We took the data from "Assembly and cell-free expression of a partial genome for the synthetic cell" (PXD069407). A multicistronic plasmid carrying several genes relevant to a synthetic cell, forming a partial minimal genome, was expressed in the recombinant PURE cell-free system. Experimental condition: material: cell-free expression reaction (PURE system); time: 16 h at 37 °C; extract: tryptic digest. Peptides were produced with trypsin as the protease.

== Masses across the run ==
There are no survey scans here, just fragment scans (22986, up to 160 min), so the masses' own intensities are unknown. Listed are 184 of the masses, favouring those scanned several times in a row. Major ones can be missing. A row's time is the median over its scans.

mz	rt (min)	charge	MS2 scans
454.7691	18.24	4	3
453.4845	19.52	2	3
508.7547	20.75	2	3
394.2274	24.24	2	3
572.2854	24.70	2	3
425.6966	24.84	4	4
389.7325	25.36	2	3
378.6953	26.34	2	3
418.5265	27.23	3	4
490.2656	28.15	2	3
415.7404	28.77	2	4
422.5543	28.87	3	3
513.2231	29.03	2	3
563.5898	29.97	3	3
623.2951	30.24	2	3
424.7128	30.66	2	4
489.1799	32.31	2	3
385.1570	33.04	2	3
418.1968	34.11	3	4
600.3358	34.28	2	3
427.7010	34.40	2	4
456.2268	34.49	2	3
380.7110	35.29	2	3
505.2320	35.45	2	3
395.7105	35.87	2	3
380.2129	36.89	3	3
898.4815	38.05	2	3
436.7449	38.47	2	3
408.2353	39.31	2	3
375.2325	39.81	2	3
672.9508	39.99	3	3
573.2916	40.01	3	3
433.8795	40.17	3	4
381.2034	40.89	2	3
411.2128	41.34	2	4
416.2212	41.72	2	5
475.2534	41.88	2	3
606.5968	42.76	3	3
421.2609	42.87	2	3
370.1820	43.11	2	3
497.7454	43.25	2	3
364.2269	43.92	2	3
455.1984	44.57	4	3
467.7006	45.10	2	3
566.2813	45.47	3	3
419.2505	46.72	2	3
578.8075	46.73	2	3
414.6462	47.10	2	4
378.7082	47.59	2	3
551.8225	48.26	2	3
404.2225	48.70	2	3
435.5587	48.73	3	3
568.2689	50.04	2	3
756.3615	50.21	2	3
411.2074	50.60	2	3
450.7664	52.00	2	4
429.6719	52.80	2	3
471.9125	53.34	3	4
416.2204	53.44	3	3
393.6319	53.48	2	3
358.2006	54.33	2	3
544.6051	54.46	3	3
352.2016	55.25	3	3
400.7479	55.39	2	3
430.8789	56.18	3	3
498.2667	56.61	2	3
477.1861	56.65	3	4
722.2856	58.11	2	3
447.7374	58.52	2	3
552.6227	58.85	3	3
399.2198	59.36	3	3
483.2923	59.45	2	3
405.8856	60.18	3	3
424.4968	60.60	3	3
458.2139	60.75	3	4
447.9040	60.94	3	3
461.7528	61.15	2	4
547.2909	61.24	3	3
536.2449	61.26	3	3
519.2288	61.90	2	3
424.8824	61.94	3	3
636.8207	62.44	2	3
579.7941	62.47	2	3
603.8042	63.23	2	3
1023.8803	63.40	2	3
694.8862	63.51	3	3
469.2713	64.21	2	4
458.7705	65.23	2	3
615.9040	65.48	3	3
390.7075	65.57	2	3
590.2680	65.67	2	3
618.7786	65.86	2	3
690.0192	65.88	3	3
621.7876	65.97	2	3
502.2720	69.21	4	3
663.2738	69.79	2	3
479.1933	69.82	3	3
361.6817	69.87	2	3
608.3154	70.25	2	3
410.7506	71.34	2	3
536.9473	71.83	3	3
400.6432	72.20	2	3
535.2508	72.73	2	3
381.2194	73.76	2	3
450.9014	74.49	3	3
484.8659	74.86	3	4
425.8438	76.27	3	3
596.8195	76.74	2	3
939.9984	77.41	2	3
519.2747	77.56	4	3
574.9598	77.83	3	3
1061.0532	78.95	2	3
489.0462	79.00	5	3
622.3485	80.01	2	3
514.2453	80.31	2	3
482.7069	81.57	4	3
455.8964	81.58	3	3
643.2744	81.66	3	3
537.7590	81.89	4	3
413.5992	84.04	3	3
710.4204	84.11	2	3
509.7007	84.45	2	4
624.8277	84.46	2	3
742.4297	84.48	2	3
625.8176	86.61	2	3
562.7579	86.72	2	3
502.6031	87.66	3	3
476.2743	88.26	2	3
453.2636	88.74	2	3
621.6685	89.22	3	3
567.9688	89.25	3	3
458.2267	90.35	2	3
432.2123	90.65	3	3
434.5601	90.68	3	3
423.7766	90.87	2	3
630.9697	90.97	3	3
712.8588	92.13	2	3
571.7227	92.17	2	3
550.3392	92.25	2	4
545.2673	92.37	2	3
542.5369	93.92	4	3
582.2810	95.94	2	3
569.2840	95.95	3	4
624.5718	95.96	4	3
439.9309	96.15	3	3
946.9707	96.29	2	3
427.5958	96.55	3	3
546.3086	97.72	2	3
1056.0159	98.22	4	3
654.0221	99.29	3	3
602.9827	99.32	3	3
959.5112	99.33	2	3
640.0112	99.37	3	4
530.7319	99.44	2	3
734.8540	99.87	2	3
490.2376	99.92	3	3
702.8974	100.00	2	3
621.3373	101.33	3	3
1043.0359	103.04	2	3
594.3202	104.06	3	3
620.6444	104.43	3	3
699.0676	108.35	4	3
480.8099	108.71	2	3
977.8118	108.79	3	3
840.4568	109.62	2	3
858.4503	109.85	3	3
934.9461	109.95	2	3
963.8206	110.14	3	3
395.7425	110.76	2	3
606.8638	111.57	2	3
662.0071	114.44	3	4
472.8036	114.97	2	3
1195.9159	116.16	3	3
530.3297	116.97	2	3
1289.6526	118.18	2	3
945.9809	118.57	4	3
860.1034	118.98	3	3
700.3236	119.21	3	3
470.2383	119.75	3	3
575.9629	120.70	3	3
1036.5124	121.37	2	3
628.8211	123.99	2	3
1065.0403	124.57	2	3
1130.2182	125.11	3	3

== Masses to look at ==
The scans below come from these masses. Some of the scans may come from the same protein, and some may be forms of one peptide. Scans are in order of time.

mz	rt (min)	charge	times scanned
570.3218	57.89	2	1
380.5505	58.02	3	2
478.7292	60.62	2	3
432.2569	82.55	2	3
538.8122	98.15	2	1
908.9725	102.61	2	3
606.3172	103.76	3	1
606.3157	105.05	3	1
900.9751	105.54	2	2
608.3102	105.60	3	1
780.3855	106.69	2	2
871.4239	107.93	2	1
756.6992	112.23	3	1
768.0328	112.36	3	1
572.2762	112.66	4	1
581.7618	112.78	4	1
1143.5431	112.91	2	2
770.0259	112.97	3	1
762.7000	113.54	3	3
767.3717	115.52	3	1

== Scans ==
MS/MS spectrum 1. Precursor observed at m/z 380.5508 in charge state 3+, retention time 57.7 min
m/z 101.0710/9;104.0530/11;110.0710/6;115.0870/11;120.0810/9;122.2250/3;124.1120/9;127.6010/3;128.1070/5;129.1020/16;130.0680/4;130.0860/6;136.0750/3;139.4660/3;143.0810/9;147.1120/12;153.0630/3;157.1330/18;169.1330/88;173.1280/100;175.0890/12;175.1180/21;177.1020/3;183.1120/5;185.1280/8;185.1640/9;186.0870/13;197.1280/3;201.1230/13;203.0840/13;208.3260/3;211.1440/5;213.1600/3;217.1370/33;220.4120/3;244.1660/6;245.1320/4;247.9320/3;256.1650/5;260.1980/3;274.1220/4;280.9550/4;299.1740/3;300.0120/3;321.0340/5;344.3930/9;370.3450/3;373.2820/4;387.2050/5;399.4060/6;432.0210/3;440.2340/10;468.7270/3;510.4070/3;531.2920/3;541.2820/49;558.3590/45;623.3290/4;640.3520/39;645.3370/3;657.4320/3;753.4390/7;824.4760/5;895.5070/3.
Fragment ions: y4 (541.2820); y5 (640.3520); a2 (217.1370); y1 (175.1180); immonium M (104.0530); y3 (440.2340); immonium Q (101.0710); y6 (753.4390); immonium H (110.0710); int AAI (256.1650); b4 (387.2050); y7 (824.4760); int MAA (274.1220); y5-NH3 (623.3290); b2 (245.1320); y8 (895.5070); y8+++ (299.1740)
Peptide matches:
#1 LMAAIVTQHR (confidence 0.99)
From: Glycerol-3-phosphate acyltransferase (plsB, P0A7A7, Escherichia coli)

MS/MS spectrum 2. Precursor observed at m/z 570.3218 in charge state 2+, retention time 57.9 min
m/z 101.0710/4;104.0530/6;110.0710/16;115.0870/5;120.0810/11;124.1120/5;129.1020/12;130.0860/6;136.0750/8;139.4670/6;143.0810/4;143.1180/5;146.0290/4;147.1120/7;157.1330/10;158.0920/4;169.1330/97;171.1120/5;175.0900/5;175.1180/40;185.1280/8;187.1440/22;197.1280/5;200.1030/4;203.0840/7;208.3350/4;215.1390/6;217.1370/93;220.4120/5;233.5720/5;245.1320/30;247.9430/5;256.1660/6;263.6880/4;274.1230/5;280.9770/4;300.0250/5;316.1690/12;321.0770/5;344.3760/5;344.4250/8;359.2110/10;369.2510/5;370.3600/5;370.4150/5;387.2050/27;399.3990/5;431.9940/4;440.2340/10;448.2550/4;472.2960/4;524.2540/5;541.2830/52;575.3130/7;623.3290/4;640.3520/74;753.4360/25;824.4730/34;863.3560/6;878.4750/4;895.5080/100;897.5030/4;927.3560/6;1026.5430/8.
Same neutral mass as scan 1, in a different charge state and at about the same time. The peaks in common include that scan's b4, y1, y3, y4, y5, y6, y7 and y8.
Fragment ions: y8 (895.5080); a2 (217.1370); y5 (640.3520); y4 (541.2830); y1 (175.1180); y7 (824.4730); b2 (245.1320); b4 (387.2050); y6 (753.4360); immonium H (110.0710); b3 (316.1690); y3 (440.2340); a4 (359.2110); int AI-CO (157.1330); y9 (1026.5430); int AI (185.1280); int MA (203.0840); immonium M (104.0530); int AAI (256.1660); int AA-CO (115.0870); int MA-CO (175.0900); int MAA (274.1230); y4-NH3 (524.2540); immonium Q (101.0710); y8-NH3 (878.4750); y8++ (448.2550); y1-NH3 (158.0920); y5-NH3 (623.3290); int AA (143.0810)
Peptide matches:
#1 LMAAIVTQHR (confidence 0.99)
From: Glycerol-3-phosphate acyltransferase (plsB, P0A7A7, Escherichia coli)

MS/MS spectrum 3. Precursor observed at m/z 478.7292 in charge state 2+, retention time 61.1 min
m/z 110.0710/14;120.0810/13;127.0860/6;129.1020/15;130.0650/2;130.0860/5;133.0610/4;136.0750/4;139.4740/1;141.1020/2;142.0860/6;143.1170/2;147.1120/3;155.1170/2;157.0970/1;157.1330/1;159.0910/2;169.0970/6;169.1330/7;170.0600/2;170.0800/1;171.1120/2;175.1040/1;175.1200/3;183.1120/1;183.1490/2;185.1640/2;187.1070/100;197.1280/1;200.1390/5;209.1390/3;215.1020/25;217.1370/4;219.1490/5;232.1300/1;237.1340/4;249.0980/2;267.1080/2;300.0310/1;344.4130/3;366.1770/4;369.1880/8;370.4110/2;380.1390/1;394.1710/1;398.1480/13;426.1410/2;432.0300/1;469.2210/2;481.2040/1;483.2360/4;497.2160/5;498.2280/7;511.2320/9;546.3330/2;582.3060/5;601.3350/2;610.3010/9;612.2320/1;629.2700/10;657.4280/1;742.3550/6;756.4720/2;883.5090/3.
Fragment ions: a2 (187.1070); b2 (215.1020); immonium H (110.0710); int MEH (398.1480); y5 (629.2700); int LMEH (511.2320); y3 (369.1880); y4 (498.2280); y6 (742.3550); int MEHV (497.2160); int EHV (366.1770); y1 (133.0610); int HV (237.1340); int HV-CO (209.1390); int EH (267.1080); int EH-H2O (249.0980); int MEH-H2O (380.1390); y4-NH3 (481.2040); y2 (232.1300)
Peptide matches:
#1 DVLMEHVN (confidence 0.99)
From: Glycerol-3-phosphate acyltransferase (plsB, P0A7A7, Escherichia coli)

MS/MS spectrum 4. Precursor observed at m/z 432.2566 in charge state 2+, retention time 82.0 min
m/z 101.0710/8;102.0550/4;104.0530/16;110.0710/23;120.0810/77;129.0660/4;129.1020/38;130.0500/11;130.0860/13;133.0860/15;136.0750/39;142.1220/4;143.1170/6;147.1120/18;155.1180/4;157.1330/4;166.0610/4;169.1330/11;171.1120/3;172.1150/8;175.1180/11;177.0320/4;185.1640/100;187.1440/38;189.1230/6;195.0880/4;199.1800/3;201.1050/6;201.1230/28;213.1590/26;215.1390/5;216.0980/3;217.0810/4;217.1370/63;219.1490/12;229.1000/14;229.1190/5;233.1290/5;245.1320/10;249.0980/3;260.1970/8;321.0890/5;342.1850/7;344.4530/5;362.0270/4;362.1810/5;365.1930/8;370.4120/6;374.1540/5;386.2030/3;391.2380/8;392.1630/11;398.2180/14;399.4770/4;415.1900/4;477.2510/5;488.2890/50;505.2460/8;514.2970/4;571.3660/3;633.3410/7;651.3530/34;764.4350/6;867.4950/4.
Fragment ions: a2 (185.1640); y4 (488.2890); immonium Y (136.0750); y1-H2O (129.1020); y5 (651.3530); b2 (213.1590); y1 (147.1120); immonium M (104.0530); y1-NH3 (130.0860); int YPM (392.1630); y3 (391.2380); y2 (260.1970); int LYPM (505.2460); int PML (342.1850); y6 (764.4350)
Peptide matches:
#1 VLYPMLK (confidence 0.99)
From: Glycerol-3-phosphate acyltransferase (plsB, P0A7A7, Escherichia coli)

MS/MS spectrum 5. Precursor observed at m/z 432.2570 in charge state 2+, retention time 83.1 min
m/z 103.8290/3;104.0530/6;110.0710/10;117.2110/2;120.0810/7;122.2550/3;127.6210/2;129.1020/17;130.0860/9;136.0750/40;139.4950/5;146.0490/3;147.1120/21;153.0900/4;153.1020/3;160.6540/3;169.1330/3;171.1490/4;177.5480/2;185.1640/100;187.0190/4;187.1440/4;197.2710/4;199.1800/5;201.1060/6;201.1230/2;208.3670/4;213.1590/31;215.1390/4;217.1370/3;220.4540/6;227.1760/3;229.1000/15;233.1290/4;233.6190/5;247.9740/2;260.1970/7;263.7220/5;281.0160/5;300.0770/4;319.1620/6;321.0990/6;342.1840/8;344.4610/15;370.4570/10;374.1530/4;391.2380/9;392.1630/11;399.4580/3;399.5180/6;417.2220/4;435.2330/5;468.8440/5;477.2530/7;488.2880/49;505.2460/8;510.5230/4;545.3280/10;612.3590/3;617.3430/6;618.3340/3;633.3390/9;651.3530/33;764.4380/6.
Same precursor as scan 4. Shared peaks include that scan's b2, y1, y2, y3, y4, y5 and y6.
Fragment ions: a2 (185.1640); y4 (488.2880); immonium Y (136.0750); y5 (651.3530); b2 (213.1590); y1 (147.1120); y1-H2O (129.1020); int PM (229.1000); int YPM (392.1630); y1-NH3 (130.0860); y3 (391.2380); int LYPM (505.2460); int PML (342.1840); y2 (260.1970); int PM-CO (201.1060); y6 (764.4380); immonium M (104.0530)
Peptide matches:
#1 VLYPMLK (confidence 0.99)
From: Glycerol-3-phosphate acyltransferase (plsB, P0A7A7, Escherichia coli)

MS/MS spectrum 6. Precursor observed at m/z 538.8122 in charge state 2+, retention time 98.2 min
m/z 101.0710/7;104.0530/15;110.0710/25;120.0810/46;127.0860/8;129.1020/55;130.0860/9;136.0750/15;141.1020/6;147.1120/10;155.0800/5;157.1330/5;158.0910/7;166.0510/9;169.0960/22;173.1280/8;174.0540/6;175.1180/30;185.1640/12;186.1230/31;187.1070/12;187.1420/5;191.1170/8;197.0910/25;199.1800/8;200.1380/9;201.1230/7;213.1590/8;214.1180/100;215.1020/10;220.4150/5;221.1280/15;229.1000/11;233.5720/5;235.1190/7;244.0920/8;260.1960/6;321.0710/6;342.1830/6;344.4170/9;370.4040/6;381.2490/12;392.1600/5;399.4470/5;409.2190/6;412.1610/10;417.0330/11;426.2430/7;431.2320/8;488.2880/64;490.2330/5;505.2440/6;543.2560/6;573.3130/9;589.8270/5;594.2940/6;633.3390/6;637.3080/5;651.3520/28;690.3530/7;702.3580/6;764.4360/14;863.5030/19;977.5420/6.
Compared with scan 5, the neutral mass is about 213.11 Da heavier. Recurring here: scan 5's y1, y2, y4, y5 and y6.
Fragment ions: b2 (214.1180); y4 (488.2880); y1-H2O (129.1020); a2 (186.1230); y5 (651.3520); b2-NH3 (197.0910); y7 (863.5030); immonium M (104.0530); immonium Y (136.0750); y6 (764.4360); y1 (147.1120); y1-NH3 (130.0860); int LYPM (505.2440); y8 (977.5420); int PML (342.1830); y2 (260.1960); int YPM (392.1600)
Peptide matches:
#1 VNVLYPMLK (confidence 0.99)
From: Glycerol-3-phosphate acyltransferase (plsB, P0A7A7, Escherichia coli)

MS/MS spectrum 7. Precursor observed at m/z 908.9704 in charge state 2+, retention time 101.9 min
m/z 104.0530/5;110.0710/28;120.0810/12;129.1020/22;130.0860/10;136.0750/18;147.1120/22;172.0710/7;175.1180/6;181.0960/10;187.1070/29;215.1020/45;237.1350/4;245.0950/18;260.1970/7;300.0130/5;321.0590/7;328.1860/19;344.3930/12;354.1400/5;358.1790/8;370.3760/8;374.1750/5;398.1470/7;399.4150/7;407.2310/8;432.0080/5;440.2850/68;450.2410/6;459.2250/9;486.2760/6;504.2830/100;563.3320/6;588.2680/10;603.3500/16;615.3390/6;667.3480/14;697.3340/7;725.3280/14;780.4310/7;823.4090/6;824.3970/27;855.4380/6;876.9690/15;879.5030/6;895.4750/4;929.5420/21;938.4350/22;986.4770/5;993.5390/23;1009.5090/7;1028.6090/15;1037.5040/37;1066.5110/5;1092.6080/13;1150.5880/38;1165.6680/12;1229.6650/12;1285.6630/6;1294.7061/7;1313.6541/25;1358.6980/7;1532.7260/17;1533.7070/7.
Relative to scan 3, this peptide measures about 860.48 Da heavier. The peaks in common include scan 3's b2. Shifted by that mass: that scan's y1 to 993.5390 (y8 here), y2 to 1092.6080 (y9 here), y3 to 1229.6650 (y10 here), y4 to 1358.6980 (y11 here).
Fragment ions: y4 (504.2830); y4-CH4SO (440.2850); b2 (215.1020); b10 (1150.5880); b9 (1037.5040); a2 (187.1070); immonium H (110.0710); b7 (824.3970); b11 (1313.6541); y8 (993.5390); b8 (938.4350); y1 (147.1120); y1-H2O (129.1020); y8-CH4SO (929.5420); b3 (328.1860); immonium Y (136.0750); int PM(+15.99) (245.0950); y5-CH4SO (603.3500); y9-CH4SO (1028.6090); prec-CH4SO++ (876.9690); y5 (667.3480); b6 (725.3280); y9 (1092.6080); y10 (1229.6650); y10-CH4SO (1165.6680); y1-NH3 (130.0860); b5 (588.2680); b4 (459.2250); int PM(+15.99)L (358.1790); y3 (407.2310); y6 (780.4310); y2 (260.1970); a9 (1009.5090); b12-NH3++ (697.3340); y11 (1358.6980); int MEH (398.1470); y11-CH4SO (1294.7061); a11 (1285.6630); y7 (879.5030); int HVNV (450.2410); y10++ (615.3390); y4-H2O (486.2760); int LME (374.1750); immonium M (104.0530); int HV (237.1350)
Peptide matches:
#1 DVLMEHVNVLYPM(+15.99)LK (confidence 0.99)
From: Glycerol-3-phosphate acyltransferase (plsB, P0A7A7, Escherichia coli)

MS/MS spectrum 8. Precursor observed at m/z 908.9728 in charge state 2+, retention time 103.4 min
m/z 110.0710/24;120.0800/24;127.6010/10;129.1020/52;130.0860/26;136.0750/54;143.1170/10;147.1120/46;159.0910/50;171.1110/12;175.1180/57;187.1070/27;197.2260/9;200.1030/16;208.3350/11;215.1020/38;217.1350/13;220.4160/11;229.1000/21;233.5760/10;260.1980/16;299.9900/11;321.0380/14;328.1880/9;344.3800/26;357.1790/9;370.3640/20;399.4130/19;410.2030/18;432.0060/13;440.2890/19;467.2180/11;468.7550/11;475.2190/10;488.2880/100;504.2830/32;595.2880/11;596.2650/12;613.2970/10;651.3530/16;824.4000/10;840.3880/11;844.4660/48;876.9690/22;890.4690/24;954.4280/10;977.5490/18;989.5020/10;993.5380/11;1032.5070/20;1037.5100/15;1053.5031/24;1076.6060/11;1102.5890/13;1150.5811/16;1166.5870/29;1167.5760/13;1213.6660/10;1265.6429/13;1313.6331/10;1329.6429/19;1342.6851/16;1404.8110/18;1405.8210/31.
The same precursor as scan 7. A modification may sit on another residue here, which would move the fragments between the two sites. Recurring here: that scan's b2, b3, y1 and y2.
Fragment ions: y4 (488.2880); immonium Y (136.0750); y1-H2O (129.1020); y1 (147.1120); b2 (215.1020); b10 (1166.5870); a2 (187.1070); y1-NH3 (130.0860); immonium H (110.0710); b9 (1053.5031); prec-CH4SO++ (876.9690); b11 (1329.6429); y8 (977.5490); y5 (651.3530); y2 (260.1980); b11-CH4SO (1265.6429); b10-CH4SO (1102.5890); b7 (840.3880); y9 (1076.6060); b8 (954.4280); y10 (1213.6660); b9-CH4SO (989.5020); b4 (475.2190); b3 (328.1880)
Peptide matches:
#1 DVLM(+15.99)EHVNVLYPMLK (confidence 0.99)
From: Glycerol-3-phosphate acyltransferase (plsB, P0A7A7, Escherichia coli)

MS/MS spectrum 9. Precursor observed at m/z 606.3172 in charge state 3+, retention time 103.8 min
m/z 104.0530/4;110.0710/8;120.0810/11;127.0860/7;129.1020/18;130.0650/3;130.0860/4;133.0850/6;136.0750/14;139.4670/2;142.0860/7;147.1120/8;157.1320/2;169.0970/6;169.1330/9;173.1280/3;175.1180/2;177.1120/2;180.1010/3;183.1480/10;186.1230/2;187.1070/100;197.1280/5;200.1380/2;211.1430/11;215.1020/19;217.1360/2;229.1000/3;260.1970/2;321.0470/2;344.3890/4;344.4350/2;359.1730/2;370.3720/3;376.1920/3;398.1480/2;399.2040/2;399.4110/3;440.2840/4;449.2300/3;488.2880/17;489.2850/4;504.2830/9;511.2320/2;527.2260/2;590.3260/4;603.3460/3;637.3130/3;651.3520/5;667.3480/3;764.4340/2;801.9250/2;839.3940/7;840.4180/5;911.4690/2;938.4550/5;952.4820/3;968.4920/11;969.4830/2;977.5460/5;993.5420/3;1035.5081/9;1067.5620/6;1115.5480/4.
The same neutral mass as scan 8, at another charge and at about the same time. Recurring here: scan 8's b2, y1, y2, y4, y5 and y8.
Fragment ions: a2 (187.1070); b2 (215.1020); y1-H2O (129.1020); y4 (488.2880); immonium Y (136.0750); y1 (147.1120); immonium H (110.0710); y5 (651.3520); y8 (977.5460); y1-NH3 (130.0860); immonium M (104.0530); int PM (229.1000); y2 (260.1970); y6 (764.4340); y13++ (801.9250); int LM(+15.99)EH (527.2260)
Peptide matches:
#1 DVLM(+15.99)EHVNVLYPMLK (confidence 0.99)
From: Glycerol-3-phosphate acyltransferase (plsB, P0A7A7, Escherichia coli)
Likely interfering peptide: TGAFHAAIAAGVPIIPVCVSTTSNK [z=4] - y6 (637.3130); y8 (839.3940); b10 (911.4690); y9 (938.4550); b11 (968.4920); y10 (1035.5081); b12 (1067.5620)

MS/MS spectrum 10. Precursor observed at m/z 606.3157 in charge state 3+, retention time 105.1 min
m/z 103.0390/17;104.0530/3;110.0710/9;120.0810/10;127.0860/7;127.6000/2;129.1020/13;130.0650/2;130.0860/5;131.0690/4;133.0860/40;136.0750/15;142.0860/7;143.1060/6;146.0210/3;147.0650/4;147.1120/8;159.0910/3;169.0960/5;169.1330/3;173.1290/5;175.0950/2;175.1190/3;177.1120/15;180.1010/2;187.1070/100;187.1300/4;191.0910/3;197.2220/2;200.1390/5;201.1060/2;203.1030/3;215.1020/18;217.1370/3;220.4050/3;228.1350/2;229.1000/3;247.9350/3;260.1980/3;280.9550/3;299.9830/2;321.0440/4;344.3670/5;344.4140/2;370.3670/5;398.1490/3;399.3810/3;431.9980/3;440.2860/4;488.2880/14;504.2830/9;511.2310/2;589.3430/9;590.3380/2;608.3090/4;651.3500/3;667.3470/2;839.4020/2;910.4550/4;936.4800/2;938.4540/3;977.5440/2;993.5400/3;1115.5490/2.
Same neutral mass as scan 7, in a different charge state, but 3 min later. A modification may sit on another residue here, which would move the fragments between the two sites. Recurring here: that scan's b2, y1 and y2.
Fragment ions: a2 (187.1070); b2 (215.1020); immonium Y (136.0750); y4 (488.2880); y1-H2O (129.1020); immonium H (110.0710); y1 (147.1120); y1-NH3 (130.0860); int PM (229.1000); immonium M (104.0530); y5 (651.3500); y2 (260.1980); y8 (977.5440); int PM-CO (201.1060)
Peptide matches:
#1 DVLM(+15.99)EHVNVLYPMLK (confidence 0.75)
#2 DVLMEHVNVLYPM(+15.99)LK (confidence 0.15)
The doubt is over which residue is modified.
From: Glycerol-3-phosphate acyltransferase (plsB, P0A7A7, Escherichia coli)

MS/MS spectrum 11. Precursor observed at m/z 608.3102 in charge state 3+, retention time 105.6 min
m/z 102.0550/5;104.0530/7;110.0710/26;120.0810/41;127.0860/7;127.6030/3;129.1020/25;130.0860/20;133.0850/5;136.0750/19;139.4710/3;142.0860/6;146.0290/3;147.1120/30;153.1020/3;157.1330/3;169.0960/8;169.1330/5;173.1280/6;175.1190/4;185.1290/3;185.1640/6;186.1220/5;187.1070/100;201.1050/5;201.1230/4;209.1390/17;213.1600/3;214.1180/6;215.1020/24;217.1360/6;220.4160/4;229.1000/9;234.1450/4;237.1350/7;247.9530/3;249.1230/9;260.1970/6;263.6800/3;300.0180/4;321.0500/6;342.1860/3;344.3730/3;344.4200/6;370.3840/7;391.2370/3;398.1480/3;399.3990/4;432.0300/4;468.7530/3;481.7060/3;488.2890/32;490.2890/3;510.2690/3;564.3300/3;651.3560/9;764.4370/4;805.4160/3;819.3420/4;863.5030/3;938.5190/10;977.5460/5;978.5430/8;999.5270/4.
Relative to scan 8, the neutral mass is about 5.98 Da heavier. Shared peaks include that scan's b2, y1, y2, y4, y5 and y8.
Fragment ions: a2 (187.1070); y4 (488.2890); y1 (147.1120); immonium H (110.0710); y1-H2O (129.1020); b2 (215.1020); y1-NH3 (130.0860); immonium Y (136.0750); int HV-CO (209.1390); y5 (651.3560); int PM (229.1000); int HV (237.1350); immonium M (104.0530); y2 (260.1970); int VN (214.1180); int VL-CO (185.1640); int PM-CO (201.1050); y8 (977.5460); int VN-CO (186.1220); y6 (764.4370); y3 (391.2370); y7 (863.5030); int VL (213.1600); int PML (342.1860)
Peptide matches:
#1 DVLMEHVNVLYPMLK plus a sodium ion in place of a proton (+21.982 Da), site not determined (confidence 0.90)
From: Glycerol-3-phosphate acyltransferase (plsB, P0A7A7, Escherichia coli)

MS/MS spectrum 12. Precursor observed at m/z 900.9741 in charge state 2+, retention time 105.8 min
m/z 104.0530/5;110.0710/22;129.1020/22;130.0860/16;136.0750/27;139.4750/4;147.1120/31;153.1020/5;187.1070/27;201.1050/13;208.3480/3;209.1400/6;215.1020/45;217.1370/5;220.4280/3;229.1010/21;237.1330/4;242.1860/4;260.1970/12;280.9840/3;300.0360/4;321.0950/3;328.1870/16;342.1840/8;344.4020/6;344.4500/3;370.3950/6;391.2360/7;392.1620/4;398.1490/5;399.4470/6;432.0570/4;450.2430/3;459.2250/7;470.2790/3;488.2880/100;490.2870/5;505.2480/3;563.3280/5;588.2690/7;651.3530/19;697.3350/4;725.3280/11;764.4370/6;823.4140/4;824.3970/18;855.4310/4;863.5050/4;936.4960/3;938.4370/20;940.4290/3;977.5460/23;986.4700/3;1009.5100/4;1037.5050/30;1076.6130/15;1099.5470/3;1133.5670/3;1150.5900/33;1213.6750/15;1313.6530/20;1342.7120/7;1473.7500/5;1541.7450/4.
Compared with scan 7, this peptide measures about 15.99 Da lighter. Recurring here: scan 7's b6, b7, b8, b9, b10, b11, y1 and y2. Moved by the same mass: scan 7's y3 to 391.2360, y4 to 488.2880, y5 to 651.3530, y6 to 764.4370, y7 to 863.5050.
Fragment ions: y4 (488.2880); b2 (215.1020); b10 (1150.5900); y1 (147.1120); b9 (1037.5050); immonium Y (136.0750); a2 (187.1070); y8 (977.5460); y1-H2O (129.1020); immonium H (110.0710); int PM (229.1010); b8 (938.4370); b11 (1313.6530); y5 (651.3530); b7 (824.3970); y1-NH3 (130.0860); b3 (328.1870); y10 (1213.6750); y9 (1076.6130); int PM-CO (201.1050); y2 (260.1970); b6 (725.3280); int PML (342.1840); y11 (1342.7120); b4 (459.2250); b5 (588.2690); y3 (391.2360); y6 (764.4370); int HV-CO (209.1400); int MEH (398.1490); y12 (1473.7500); immonium M (104.0530); b13 (1541.7450); b12-NH3++ (697.3350); int HV (237.1330); a9 (1009.5100); y7 (863.5050); y2-H2O (242.1860); int YPM (392.1620); b10-NH3 (1133.5670); int HVNV (450.2430); y4-H2O (470.2790); int LYPM (505.2480)
Peptide matches:
#1 DVLMEHVNVLYPMLK (confidence 0.99)
From: Glycerol-3-phosphate acyltransferase (plsB, P0A7A7, Escherichia coli)

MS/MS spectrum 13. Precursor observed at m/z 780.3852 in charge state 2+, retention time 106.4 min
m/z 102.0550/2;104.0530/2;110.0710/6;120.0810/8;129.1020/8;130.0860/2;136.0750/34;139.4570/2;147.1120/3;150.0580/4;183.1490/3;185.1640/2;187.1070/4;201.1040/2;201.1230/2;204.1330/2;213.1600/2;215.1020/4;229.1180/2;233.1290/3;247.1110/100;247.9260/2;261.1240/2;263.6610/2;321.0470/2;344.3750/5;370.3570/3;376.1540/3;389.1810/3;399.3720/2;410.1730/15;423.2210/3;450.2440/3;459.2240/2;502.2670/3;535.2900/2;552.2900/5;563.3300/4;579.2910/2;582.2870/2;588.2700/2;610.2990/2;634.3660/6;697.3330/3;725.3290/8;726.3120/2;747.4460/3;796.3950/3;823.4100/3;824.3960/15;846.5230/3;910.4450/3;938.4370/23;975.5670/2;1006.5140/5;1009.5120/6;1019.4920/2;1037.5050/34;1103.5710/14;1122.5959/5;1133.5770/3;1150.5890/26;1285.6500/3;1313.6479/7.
Compared with scan 12, the neutral mass is about 241.18 Da lighter. Recurring here: scan 12's b4, b5, b6, b7, b8, b9, b10 and b11. Shifted by that mass: scan 12's y3 to 150.0580 (y1 here), y4 to 247.1110 (y2 here), y5 to 410.1730 (y3 here).
Fragment ions: y2 (247.1110); b9 (1037.5050); immonium Y (136.0750); b10 (1150.5890); b8 (938.4370); b7 (824.3960); y3 (410.1730); b6 (725.3290); b11 (1313.6479); a9 (1009.5120); immonium H (110.0710); a10 (1122.5959); a2 (187.1070); b2 (215.1020); y1 (150.0580); a7 (796.3950); int YP-CO (233.1290); a6 (697.3330); a8 (910.4450); int HVNV (450.2440); a11 (1285.6500); int VL-CO (185.1640); immonium M (104.0530); int VL (213.1600); immonium E (102.0550); b9-H2O (1019.4920); b5 (588.2700); int YP (261.1240); b4 (459.2240)
Peptide matches:
#1 DVLMEHVNVLYPM (confidence 0.99)
From: Glycerol-3-phosphate acyltransferase (plsB, P0A7A7, Escherichia coli)

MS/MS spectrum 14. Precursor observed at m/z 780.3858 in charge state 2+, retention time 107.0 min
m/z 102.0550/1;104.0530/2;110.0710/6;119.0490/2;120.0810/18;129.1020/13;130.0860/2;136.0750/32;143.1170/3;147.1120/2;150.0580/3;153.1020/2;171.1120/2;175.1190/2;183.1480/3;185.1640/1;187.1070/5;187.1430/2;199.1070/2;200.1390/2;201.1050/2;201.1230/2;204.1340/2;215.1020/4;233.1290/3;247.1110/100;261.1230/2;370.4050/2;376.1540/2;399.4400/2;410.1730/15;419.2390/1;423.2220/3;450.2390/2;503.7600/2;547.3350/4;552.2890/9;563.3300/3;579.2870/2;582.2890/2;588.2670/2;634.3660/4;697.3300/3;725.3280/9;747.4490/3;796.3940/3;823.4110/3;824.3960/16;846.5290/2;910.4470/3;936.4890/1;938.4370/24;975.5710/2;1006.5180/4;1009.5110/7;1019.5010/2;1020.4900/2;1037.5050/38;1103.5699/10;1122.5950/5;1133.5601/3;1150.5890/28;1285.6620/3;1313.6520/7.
Same precursor as scan 13. The peaks in common include scan 13's b7, b8, b9, b10, b11, y1, y2 and y3.
Fragment ions: y2 (247.1110); b9 (1037.5050); immonium Y (136.0750); b10 (1150.5890); b8 (938.4370); b7 (824.3960); y3 (410.1730); b6 (725.3280); b11 (1313.6520); a9 (1009.5110); immonium H (110.0710); a10 (1122.5950); a2 (187.1070); b2 (215.1020); int YP-CO (233.1290); y1 (150.0580); a11 (1285.6620); b10-NH3 (1133.5601); a6 (697.3300); a8 (910.4470); b5 (588.2670); immonium M (104.0530); int YP (261.1230); b9-H2O (1019.5010); immonium E (102.0550)
Peptide matches:
#1 DVLMEHVNVLYPM (confidence 0.99)
From: Glycerol-3-phosphate acyltransferase (plsB, P0A7A7, Escherichia coli)

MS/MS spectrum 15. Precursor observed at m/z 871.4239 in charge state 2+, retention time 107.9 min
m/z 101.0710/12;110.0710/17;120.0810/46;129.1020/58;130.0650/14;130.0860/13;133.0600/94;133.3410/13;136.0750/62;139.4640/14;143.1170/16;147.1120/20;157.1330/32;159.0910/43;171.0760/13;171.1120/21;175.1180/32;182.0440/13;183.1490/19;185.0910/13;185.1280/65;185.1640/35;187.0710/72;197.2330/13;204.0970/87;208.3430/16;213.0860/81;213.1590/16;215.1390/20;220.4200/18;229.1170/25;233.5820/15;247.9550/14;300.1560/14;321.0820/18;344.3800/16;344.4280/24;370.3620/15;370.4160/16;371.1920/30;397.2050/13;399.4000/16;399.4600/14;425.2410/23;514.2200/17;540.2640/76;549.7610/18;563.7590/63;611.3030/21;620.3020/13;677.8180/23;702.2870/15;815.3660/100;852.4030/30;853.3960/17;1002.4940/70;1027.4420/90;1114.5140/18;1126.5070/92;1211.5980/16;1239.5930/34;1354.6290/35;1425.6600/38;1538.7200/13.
Fragment ions: b6 (815.3660); y1 (133.0600); b9 (1126.5070); b8 (1027.4420); y2 (204.0970); int PD (213.0860); int PDVID (540.2640); y2-NH3 (187.0710); int AL (185.1280); b9++ (563.7590); immonium W (159.0910); b12 (1425.6600); int VI-CO (185.1640); b11 (1354.6290); b10 (1239.5930); int AL-CO (157.1330); y4-NH3 (371.1920); int ID (229.1170); b11++ (677.8180); int LPDV (425.2410); b10-H2O++ (611.3030); b8++ (514.2200); a10 (1211.5980); int VI (213.1590); b5 (702.2870); y3-NH3 (300.1560); b10++ (620.3020); int PD-CO (185.0910)
Peptide matches:
#1 WDRDELPDVIDALAN (confidence 0.99)
From: Glycerol-3-phosphate acyltransferase (plsB, P0A7A7, Escherichia coli)

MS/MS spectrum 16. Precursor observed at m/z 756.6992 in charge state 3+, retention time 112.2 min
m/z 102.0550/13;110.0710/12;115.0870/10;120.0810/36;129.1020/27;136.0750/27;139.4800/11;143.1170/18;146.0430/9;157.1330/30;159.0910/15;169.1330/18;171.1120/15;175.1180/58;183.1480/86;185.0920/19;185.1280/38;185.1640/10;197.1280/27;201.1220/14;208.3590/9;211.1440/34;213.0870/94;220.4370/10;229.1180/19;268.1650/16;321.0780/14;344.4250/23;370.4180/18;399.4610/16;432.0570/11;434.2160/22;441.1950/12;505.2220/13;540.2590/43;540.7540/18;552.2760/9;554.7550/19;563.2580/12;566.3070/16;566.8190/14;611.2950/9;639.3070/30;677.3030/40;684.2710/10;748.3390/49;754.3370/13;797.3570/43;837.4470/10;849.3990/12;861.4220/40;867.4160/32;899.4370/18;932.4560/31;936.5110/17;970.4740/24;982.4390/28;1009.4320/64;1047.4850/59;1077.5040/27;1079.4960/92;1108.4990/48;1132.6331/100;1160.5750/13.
Fragment ions: b8 (1009.4320); y9 (1047.4850); y1 (175.1180); y6 (748.3390); b9 (1108.4990); b6 (797.3570); y5 (677.3030); y7 (861.4220); y8 (932.4560); y3 (434.2160); b9++ (554.7550); immonium W (159.0910); b8++ (505.2220); y10 (1160.5750); immonium E (102.0550); y4 (563.2580); b5 (684.2710); b10++ (611.2950)
Peptide matches:
#1 WDRD(-18.01)ELPDVIDALANEMQR (confidence 0.45)
#2 WD(-18.01)RDELPDVIDALANEMQR (confidence 0.40)
#3 WDRDE(-18.01)LPDVIDALANEMQR (confidence 0.05)
The doubt is over which residue is modified.
From: Glycerol-3-phosphate acyltransferase (plsB, P0A7A7, Escherichia coli)

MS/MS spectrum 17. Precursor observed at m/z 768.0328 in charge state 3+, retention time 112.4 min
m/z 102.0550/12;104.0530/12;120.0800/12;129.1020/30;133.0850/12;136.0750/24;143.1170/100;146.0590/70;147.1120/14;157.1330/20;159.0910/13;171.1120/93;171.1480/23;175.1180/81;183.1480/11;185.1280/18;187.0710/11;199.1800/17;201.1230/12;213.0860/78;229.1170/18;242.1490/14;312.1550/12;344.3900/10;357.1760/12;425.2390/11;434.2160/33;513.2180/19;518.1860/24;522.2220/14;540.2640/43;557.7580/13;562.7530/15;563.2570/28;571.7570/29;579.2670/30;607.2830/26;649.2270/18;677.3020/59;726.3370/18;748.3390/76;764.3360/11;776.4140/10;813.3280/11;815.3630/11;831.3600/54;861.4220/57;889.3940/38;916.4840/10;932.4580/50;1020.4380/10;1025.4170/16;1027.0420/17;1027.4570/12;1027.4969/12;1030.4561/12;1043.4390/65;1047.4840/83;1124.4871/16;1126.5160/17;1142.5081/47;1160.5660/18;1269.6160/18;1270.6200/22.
Fragment ions: y9 (1047.4840); y1 (175.1180); int PD (213.0860); y6 (748.3390); b8 (1043.4390); y5 (677.3020); y7 (861.4220); b6 (831.3600); y8 (932.4580); b9 (1142.5081); int PDVID (540.2640); y3 (434.2160); b9++ (571.7570); y4 (563.2570); int AL-CO (157.1330); b8-H2O++ (513.2180); int ID (229.1170); y10 (1160.5660); int AL (185.1280); b9-H2O (1124.4871); b9-H2O++ (562.7530); b8++ (522.2220); immonium W (159.0910); immonium E (102.0550); immonium M (104.0530); int ID-CO (201.1230); y9-NH3 (1030.4561); int PDV (312.1550); int DA (187.0710); int LPDV (425.2390)
Peptide matches:
#1 W(+15.99)DRDELPDVIDALANEMQR (confidence 0.65)
From: Glycerol-3-phosphate acyltransferase (plsB, P0A7A7, Escherichia coli), if the peptide is right

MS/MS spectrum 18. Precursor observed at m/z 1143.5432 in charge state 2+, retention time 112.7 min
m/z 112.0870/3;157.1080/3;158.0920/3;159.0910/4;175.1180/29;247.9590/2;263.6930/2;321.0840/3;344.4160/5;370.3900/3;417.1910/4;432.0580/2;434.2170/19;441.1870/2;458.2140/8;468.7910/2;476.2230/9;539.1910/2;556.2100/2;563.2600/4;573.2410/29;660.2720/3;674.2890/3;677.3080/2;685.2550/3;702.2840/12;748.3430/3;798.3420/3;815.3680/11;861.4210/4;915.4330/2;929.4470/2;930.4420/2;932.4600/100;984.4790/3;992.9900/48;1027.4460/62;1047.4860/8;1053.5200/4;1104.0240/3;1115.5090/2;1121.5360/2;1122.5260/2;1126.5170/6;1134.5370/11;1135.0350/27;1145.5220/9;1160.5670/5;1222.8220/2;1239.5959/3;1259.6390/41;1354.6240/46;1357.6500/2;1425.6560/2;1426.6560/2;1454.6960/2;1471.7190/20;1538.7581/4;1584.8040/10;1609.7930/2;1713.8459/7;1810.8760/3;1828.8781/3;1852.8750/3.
Against scan 15, the neutral mass is about 544.24 Da heavier. Recurring here: that scan's b5, b6, b8, b9, b10, b11 and b12. Shifted by that mass: that scan's y1 to 677.3080 (y5 here), y2 to 748.3430 (y6 here).
Fragment ions: y8 (932.4600); b8 (1027.4460); y17++ (992.9900); b11 (1354.6240); y11 (1259.6390); b4 (573.2410); y1 (175.1180); prec-NH3++ (1135.0350); y13 (1471.7190); y3 (434.2170); b5 (702.2840); b6 (815.3680); prec-H2O++ (1134.5370); y14 (1584.8040); y9 (1047.4860); b3 (458.2140); y15 (1713.8459); b9 (1126.5170); y10 (1160.5670); y3-NH3 (417.1910); y7 (861.4210); immonium W (159.0910); y4 (563.2600); b13 (1538.7581); b10 (1239.5959); y16 (1828.8781); y17-NH3++ (984.4790); immonium R-NH3 (112.0870); y6 (748.3430); b6-NH3 (798.3420); b16 (1852.8750); y5-NH3 (660.2720); y1-NH3 (158.0920); a5 (674.2890); y16-H2O (1810.8760); y1-H2O (157.1080); b5-NH3 (685.2550); y8-NH3 (915.4330); b14 (1609.7930); b4-NH3 (556.2100); y5 (677.3080); b12 isotope (1426.6560); y12-NH3 (1357.6500); b12 (1425.6560); b3-NH3 (441.1870); y13-NH3 (1454.6960)
Peptide matches:
#1 WDRDELPDVIDALANEMQR (confidence 0.99)
From: Glycerol-3-phosphate acyltransferase (plsB, P0A7A7, Escherichia coli)

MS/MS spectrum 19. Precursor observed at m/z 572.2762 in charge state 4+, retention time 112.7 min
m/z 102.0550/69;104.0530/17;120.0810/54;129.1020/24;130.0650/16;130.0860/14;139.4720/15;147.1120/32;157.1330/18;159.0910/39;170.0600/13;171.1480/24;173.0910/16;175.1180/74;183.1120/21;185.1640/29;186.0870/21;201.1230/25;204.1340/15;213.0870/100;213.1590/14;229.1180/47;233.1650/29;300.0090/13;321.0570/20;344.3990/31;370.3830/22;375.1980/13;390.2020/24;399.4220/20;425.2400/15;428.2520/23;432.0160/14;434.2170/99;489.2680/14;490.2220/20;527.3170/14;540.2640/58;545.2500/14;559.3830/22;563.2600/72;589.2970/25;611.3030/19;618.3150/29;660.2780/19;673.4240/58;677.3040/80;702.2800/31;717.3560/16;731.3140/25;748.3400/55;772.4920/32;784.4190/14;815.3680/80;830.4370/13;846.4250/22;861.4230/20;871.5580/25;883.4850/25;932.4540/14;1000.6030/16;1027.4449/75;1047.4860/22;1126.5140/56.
Same neutral mass as scan 18, in a different charge state and at about the same time. The peaks in common include that scan's y1, y3, y4, y5, y6, y7, y8 and y9.
Fragment ions: int PD (213.0870); y3 (434.2170); y5 (677.3040); b6 (815.3680); b8 (1027.4449); y1 (175.1180); y4 (563.2600); immonium E (102.0550); int PDVID (540.2640); b9 (1126.5140); y6 (748.3400); int ID (229.1180); immonium W (159.0910); b5 (702.2800); int VI-CO (185.1640); y6-NH3 (731.3140); int ID-CO (201.1230); y9 (1047.4860); int AN (186.0870); y7 (861.4230); b10-H2O++ (611.3030); y5-NH3 (660.2780); immonium M (104.0530); int LPDV (425.2400); int VI (213.1590); y4-H2O (545.2500); y8 (932.4540)
Peptide matches:
#1 WDRDELPDVIDALANEMQR (confidence 0.99)
From: Glycerol-3-phosphate acyltransferase (plsB, P0A7A7, Escherichia coli)
Likely interfering peptide: LFEVEVEVVNTLVVK [z=3] - y1 (147.1120); b3 (390.2020); b4 (489.2680); y5 (559.3830); b5 (618.3150); y6 (673.4240); y7 (772.4920); b7 (846.4250); y8 (871.5580); y9 (1000.6030)

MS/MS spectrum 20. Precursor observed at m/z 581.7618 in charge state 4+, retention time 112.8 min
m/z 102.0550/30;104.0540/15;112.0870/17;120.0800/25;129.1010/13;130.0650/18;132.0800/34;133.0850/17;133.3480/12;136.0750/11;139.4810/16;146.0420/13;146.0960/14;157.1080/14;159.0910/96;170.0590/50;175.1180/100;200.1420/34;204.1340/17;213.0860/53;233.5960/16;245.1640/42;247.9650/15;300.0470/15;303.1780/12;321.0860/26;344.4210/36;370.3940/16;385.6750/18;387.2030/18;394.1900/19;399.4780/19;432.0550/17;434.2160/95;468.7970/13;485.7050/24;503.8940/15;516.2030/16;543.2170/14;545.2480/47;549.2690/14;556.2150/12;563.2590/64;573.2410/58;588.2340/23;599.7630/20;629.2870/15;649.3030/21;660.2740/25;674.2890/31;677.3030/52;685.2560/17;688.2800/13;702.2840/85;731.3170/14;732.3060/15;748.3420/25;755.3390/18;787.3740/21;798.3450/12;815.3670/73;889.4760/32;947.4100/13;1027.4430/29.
Compared with scan 19, the neutral mass is about 37.94 Da heavier. Recurring here: scan 19's b5, b6, b8, y1, y3, y4, y5 and y6.
Fragment ions: y1 (175.1180); immonium W (159.0910); y3 (434.2160); b5 (702.2840); b6 (815.3670); y4 (563.2590); b4 (573.2410); int PD (213.0860); y5 (677.3030); y4-H2O (545.2480); a5 (674.2890); immonium E (102.0550); b8 (1027.4430); y5-NH3 (660.2740); y6 (748.3420); y11++ (649.3030); a6 (787.3740); y10++ (599.7630); y13++ (755.3390); immonium R-NH3 (112.0870); b5-NH3 (685.2560); int DRDE (516.2030); immonium M (104.0540); b12++ (732.3060); y9++ (543.2170); y6-NH3 (731.3170); y1-H2O (157.1080); b11-NH3++ (688.2800); b4-NH3 (556.2150); y2 (303.1780); b6-NH3 (798.3450)
Peptide matches:
#1 WDRDELPDVIDALANEMQR + a calcium ion in place of two protons (+37.947 Da) (site open) (confidence 0.90)
From: Glycerol-3-phosphate acyltransferase (plsB, P0A7A7, Escherichia coli)

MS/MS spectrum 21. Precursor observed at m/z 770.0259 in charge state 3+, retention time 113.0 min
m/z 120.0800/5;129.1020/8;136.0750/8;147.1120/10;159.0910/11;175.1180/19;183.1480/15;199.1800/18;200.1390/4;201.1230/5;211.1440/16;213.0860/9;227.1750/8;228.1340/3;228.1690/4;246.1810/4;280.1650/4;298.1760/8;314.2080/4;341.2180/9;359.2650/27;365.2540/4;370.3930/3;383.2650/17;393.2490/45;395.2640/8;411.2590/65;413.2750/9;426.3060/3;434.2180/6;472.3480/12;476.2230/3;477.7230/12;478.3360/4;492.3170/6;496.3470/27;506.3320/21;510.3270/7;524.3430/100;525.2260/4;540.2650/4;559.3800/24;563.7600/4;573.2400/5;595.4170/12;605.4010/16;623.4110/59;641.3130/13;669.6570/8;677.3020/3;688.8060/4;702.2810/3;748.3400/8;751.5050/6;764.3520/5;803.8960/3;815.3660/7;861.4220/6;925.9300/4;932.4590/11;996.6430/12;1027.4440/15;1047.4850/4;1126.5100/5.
Compared with scan 19, the neutral mass is about 21.98 Da heavier. Recurring here: scan 19's b8, b9, y1, y3, y5, y6, y7 and y8.
Fragment ions: y1 (175.1180); b8 (1027.4440); y11++ (641.3130); y8 (932.4590); immonium W (159.0910); y17+++ (669.6570); y6 (748.3400); b6 (815.3660); y3 (434.2180); y7 (861.4220); b4 (573.2400); prec-NH3+++ (764.3520); b9 (1126.5100); b11++ (688.8060); b9++ (563.7600); y16++ (925.9300); y14++ (803.8960); b5 (702.2810); y5 (677.3020)
Peptide matches:
#1 WDRDELPDVIDALANEMQR plus a sodium ion in place of a proton (+21.982 Da), site not determined (confidence 0.90)
From: Glycerol-3-phosphate acyltransferase (plsB, P0A7A7, Escherichia coli)

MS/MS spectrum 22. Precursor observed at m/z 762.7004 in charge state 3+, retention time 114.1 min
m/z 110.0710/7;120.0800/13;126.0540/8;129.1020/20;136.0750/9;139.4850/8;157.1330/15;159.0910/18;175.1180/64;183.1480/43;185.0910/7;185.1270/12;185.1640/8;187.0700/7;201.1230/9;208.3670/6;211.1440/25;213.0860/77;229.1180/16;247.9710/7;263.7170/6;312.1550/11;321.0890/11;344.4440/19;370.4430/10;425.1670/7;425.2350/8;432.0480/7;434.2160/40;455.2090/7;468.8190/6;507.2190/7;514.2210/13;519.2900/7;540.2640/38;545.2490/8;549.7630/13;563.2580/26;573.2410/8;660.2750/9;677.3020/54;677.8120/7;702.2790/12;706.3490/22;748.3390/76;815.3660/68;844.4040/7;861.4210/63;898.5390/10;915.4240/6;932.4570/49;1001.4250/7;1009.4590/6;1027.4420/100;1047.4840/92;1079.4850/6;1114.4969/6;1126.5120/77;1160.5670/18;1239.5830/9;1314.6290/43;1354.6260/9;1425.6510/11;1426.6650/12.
The same neutral mass as scan 19, at another charge. The peaks in common include scan 19's y1, y3, y4, y5, y6, y7, y8 and y9.
Fragment ions: b8 (1027.4420); y9 (1047.4840); int PD (213.0860); b9 (1126.5120); y6 (748.3390); b6 (815.3660); y1 (175.1180); y7 (861.4210); y5 (677.3020); y8 (932.4570); int LP-CO (183.1480); y3 (434.2160); int PDVID (540.2640); y4 (563.2580); int LP (211.1440); y10 (1160.5670); immonium W (159.0910); int ID (229.1180); int AL-CO (157.1330); b8++ (514.2210); int AL (185.1270); b5 (702.2790); b12 isotope (1426.6650); int PDV (312.1550); b12 (1425.6510); y5-NH3 (660.2750); int ID-CO (201.1230); b10 (1239.5830); b11 (1354.6260); b4 (573.2410); y4-H2O (545.2490); int LPDV (425.2350); int DA (187.0700); int DELP (455.2090); b11++ (677.8120); int PD-CO (185.0910); y7-NH3 (844.4040); y8-NH3 (915.4240)
Peptide matches:
#1 WDRDELPDVIDALANEMQR (confidence 0.99)
From: Glycerol-3-phosphate acyltransferase (plsB, P0A7A7, Escherichia coli)

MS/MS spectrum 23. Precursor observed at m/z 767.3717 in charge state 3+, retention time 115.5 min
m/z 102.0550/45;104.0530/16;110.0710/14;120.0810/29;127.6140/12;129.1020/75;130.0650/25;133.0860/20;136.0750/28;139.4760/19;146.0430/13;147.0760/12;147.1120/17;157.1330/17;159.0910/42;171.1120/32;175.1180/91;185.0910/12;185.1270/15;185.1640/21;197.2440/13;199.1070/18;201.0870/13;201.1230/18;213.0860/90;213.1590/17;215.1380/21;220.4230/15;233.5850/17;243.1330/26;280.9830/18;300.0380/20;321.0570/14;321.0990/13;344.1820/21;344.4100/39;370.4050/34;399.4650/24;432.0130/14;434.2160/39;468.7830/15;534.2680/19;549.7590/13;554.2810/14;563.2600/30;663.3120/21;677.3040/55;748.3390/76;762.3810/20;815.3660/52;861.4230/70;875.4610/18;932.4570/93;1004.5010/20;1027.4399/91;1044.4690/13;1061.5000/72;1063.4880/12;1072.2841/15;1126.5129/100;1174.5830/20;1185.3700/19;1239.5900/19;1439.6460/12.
Fragment ions: no assignments
Peptide matches: unidentified

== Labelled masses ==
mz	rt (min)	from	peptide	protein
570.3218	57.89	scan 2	LMAAIVTQHR	plsB
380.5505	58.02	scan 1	LMAAIVTQHR	plsB
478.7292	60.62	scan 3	DVLMEHVN	plsB
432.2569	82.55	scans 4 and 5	VLYPMLK	plsB
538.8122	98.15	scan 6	VNVLYPMLK	plsB
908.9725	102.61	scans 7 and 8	DVLM(+15.99)EHVNVLYPMLK	plsB
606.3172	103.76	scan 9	DVLM(+15.99)EHVNVLYPMLK	plsB
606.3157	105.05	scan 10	DVLM(+15.99)EHVNVLYPMLK (site uncertain)	plsB
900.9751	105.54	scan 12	DVLMEHVNVLYPMLK	plsB
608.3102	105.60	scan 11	DVLMEHVNVLYPMLK, carrying a sodium ion in place of a proton (+21.982 Da) at an undetermined site	plsB
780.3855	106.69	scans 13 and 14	DVLMEHVNVLYPM	plsB
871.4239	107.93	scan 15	WDRDELPDVIDALAN	plsB
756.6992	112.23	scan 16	WDRD(-18.01)ELPDVIDALANEMQR (site uncertain)	plsB
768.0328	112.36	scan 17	W(+15.99)DRDELPDVIDALANEMQR (uncertain)	plsB, if the peptide is right
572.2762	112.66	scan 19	WDRDELPDVIDALANEMQR	plsB
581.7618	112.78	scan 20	WDRDELPDVIDALANEMQR plus a calcium ion in place of two protons (+37.947 Da), site not determined	plsB
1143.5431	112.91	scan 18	WDRDELPDVIDALANEMQR	plsB
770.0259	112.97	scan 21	WDRDELPDVIDALANEMQR with a sodium ion in place of a proton (+21.982 Da) (unlocalised)	plsB
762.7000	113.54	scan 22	WDRDELPDVIDALANEMQR	plsB
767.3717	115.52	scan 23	unknown	-

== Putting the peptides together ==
- Scans 1, 2, 3, 4, 5, 6, 7, 8, 9, 10, 11, 12, 13, 14, 15, 16, 18, 19, 20, 21 and 22: 8 peptides of Glycerol-3-phosphate acyltransferase (plsB, P0A7A7, Escherichia coli). These scans cover residues 622-631, 636-650 and 657-675 of its 807 residues. Scan 17 may belong here too.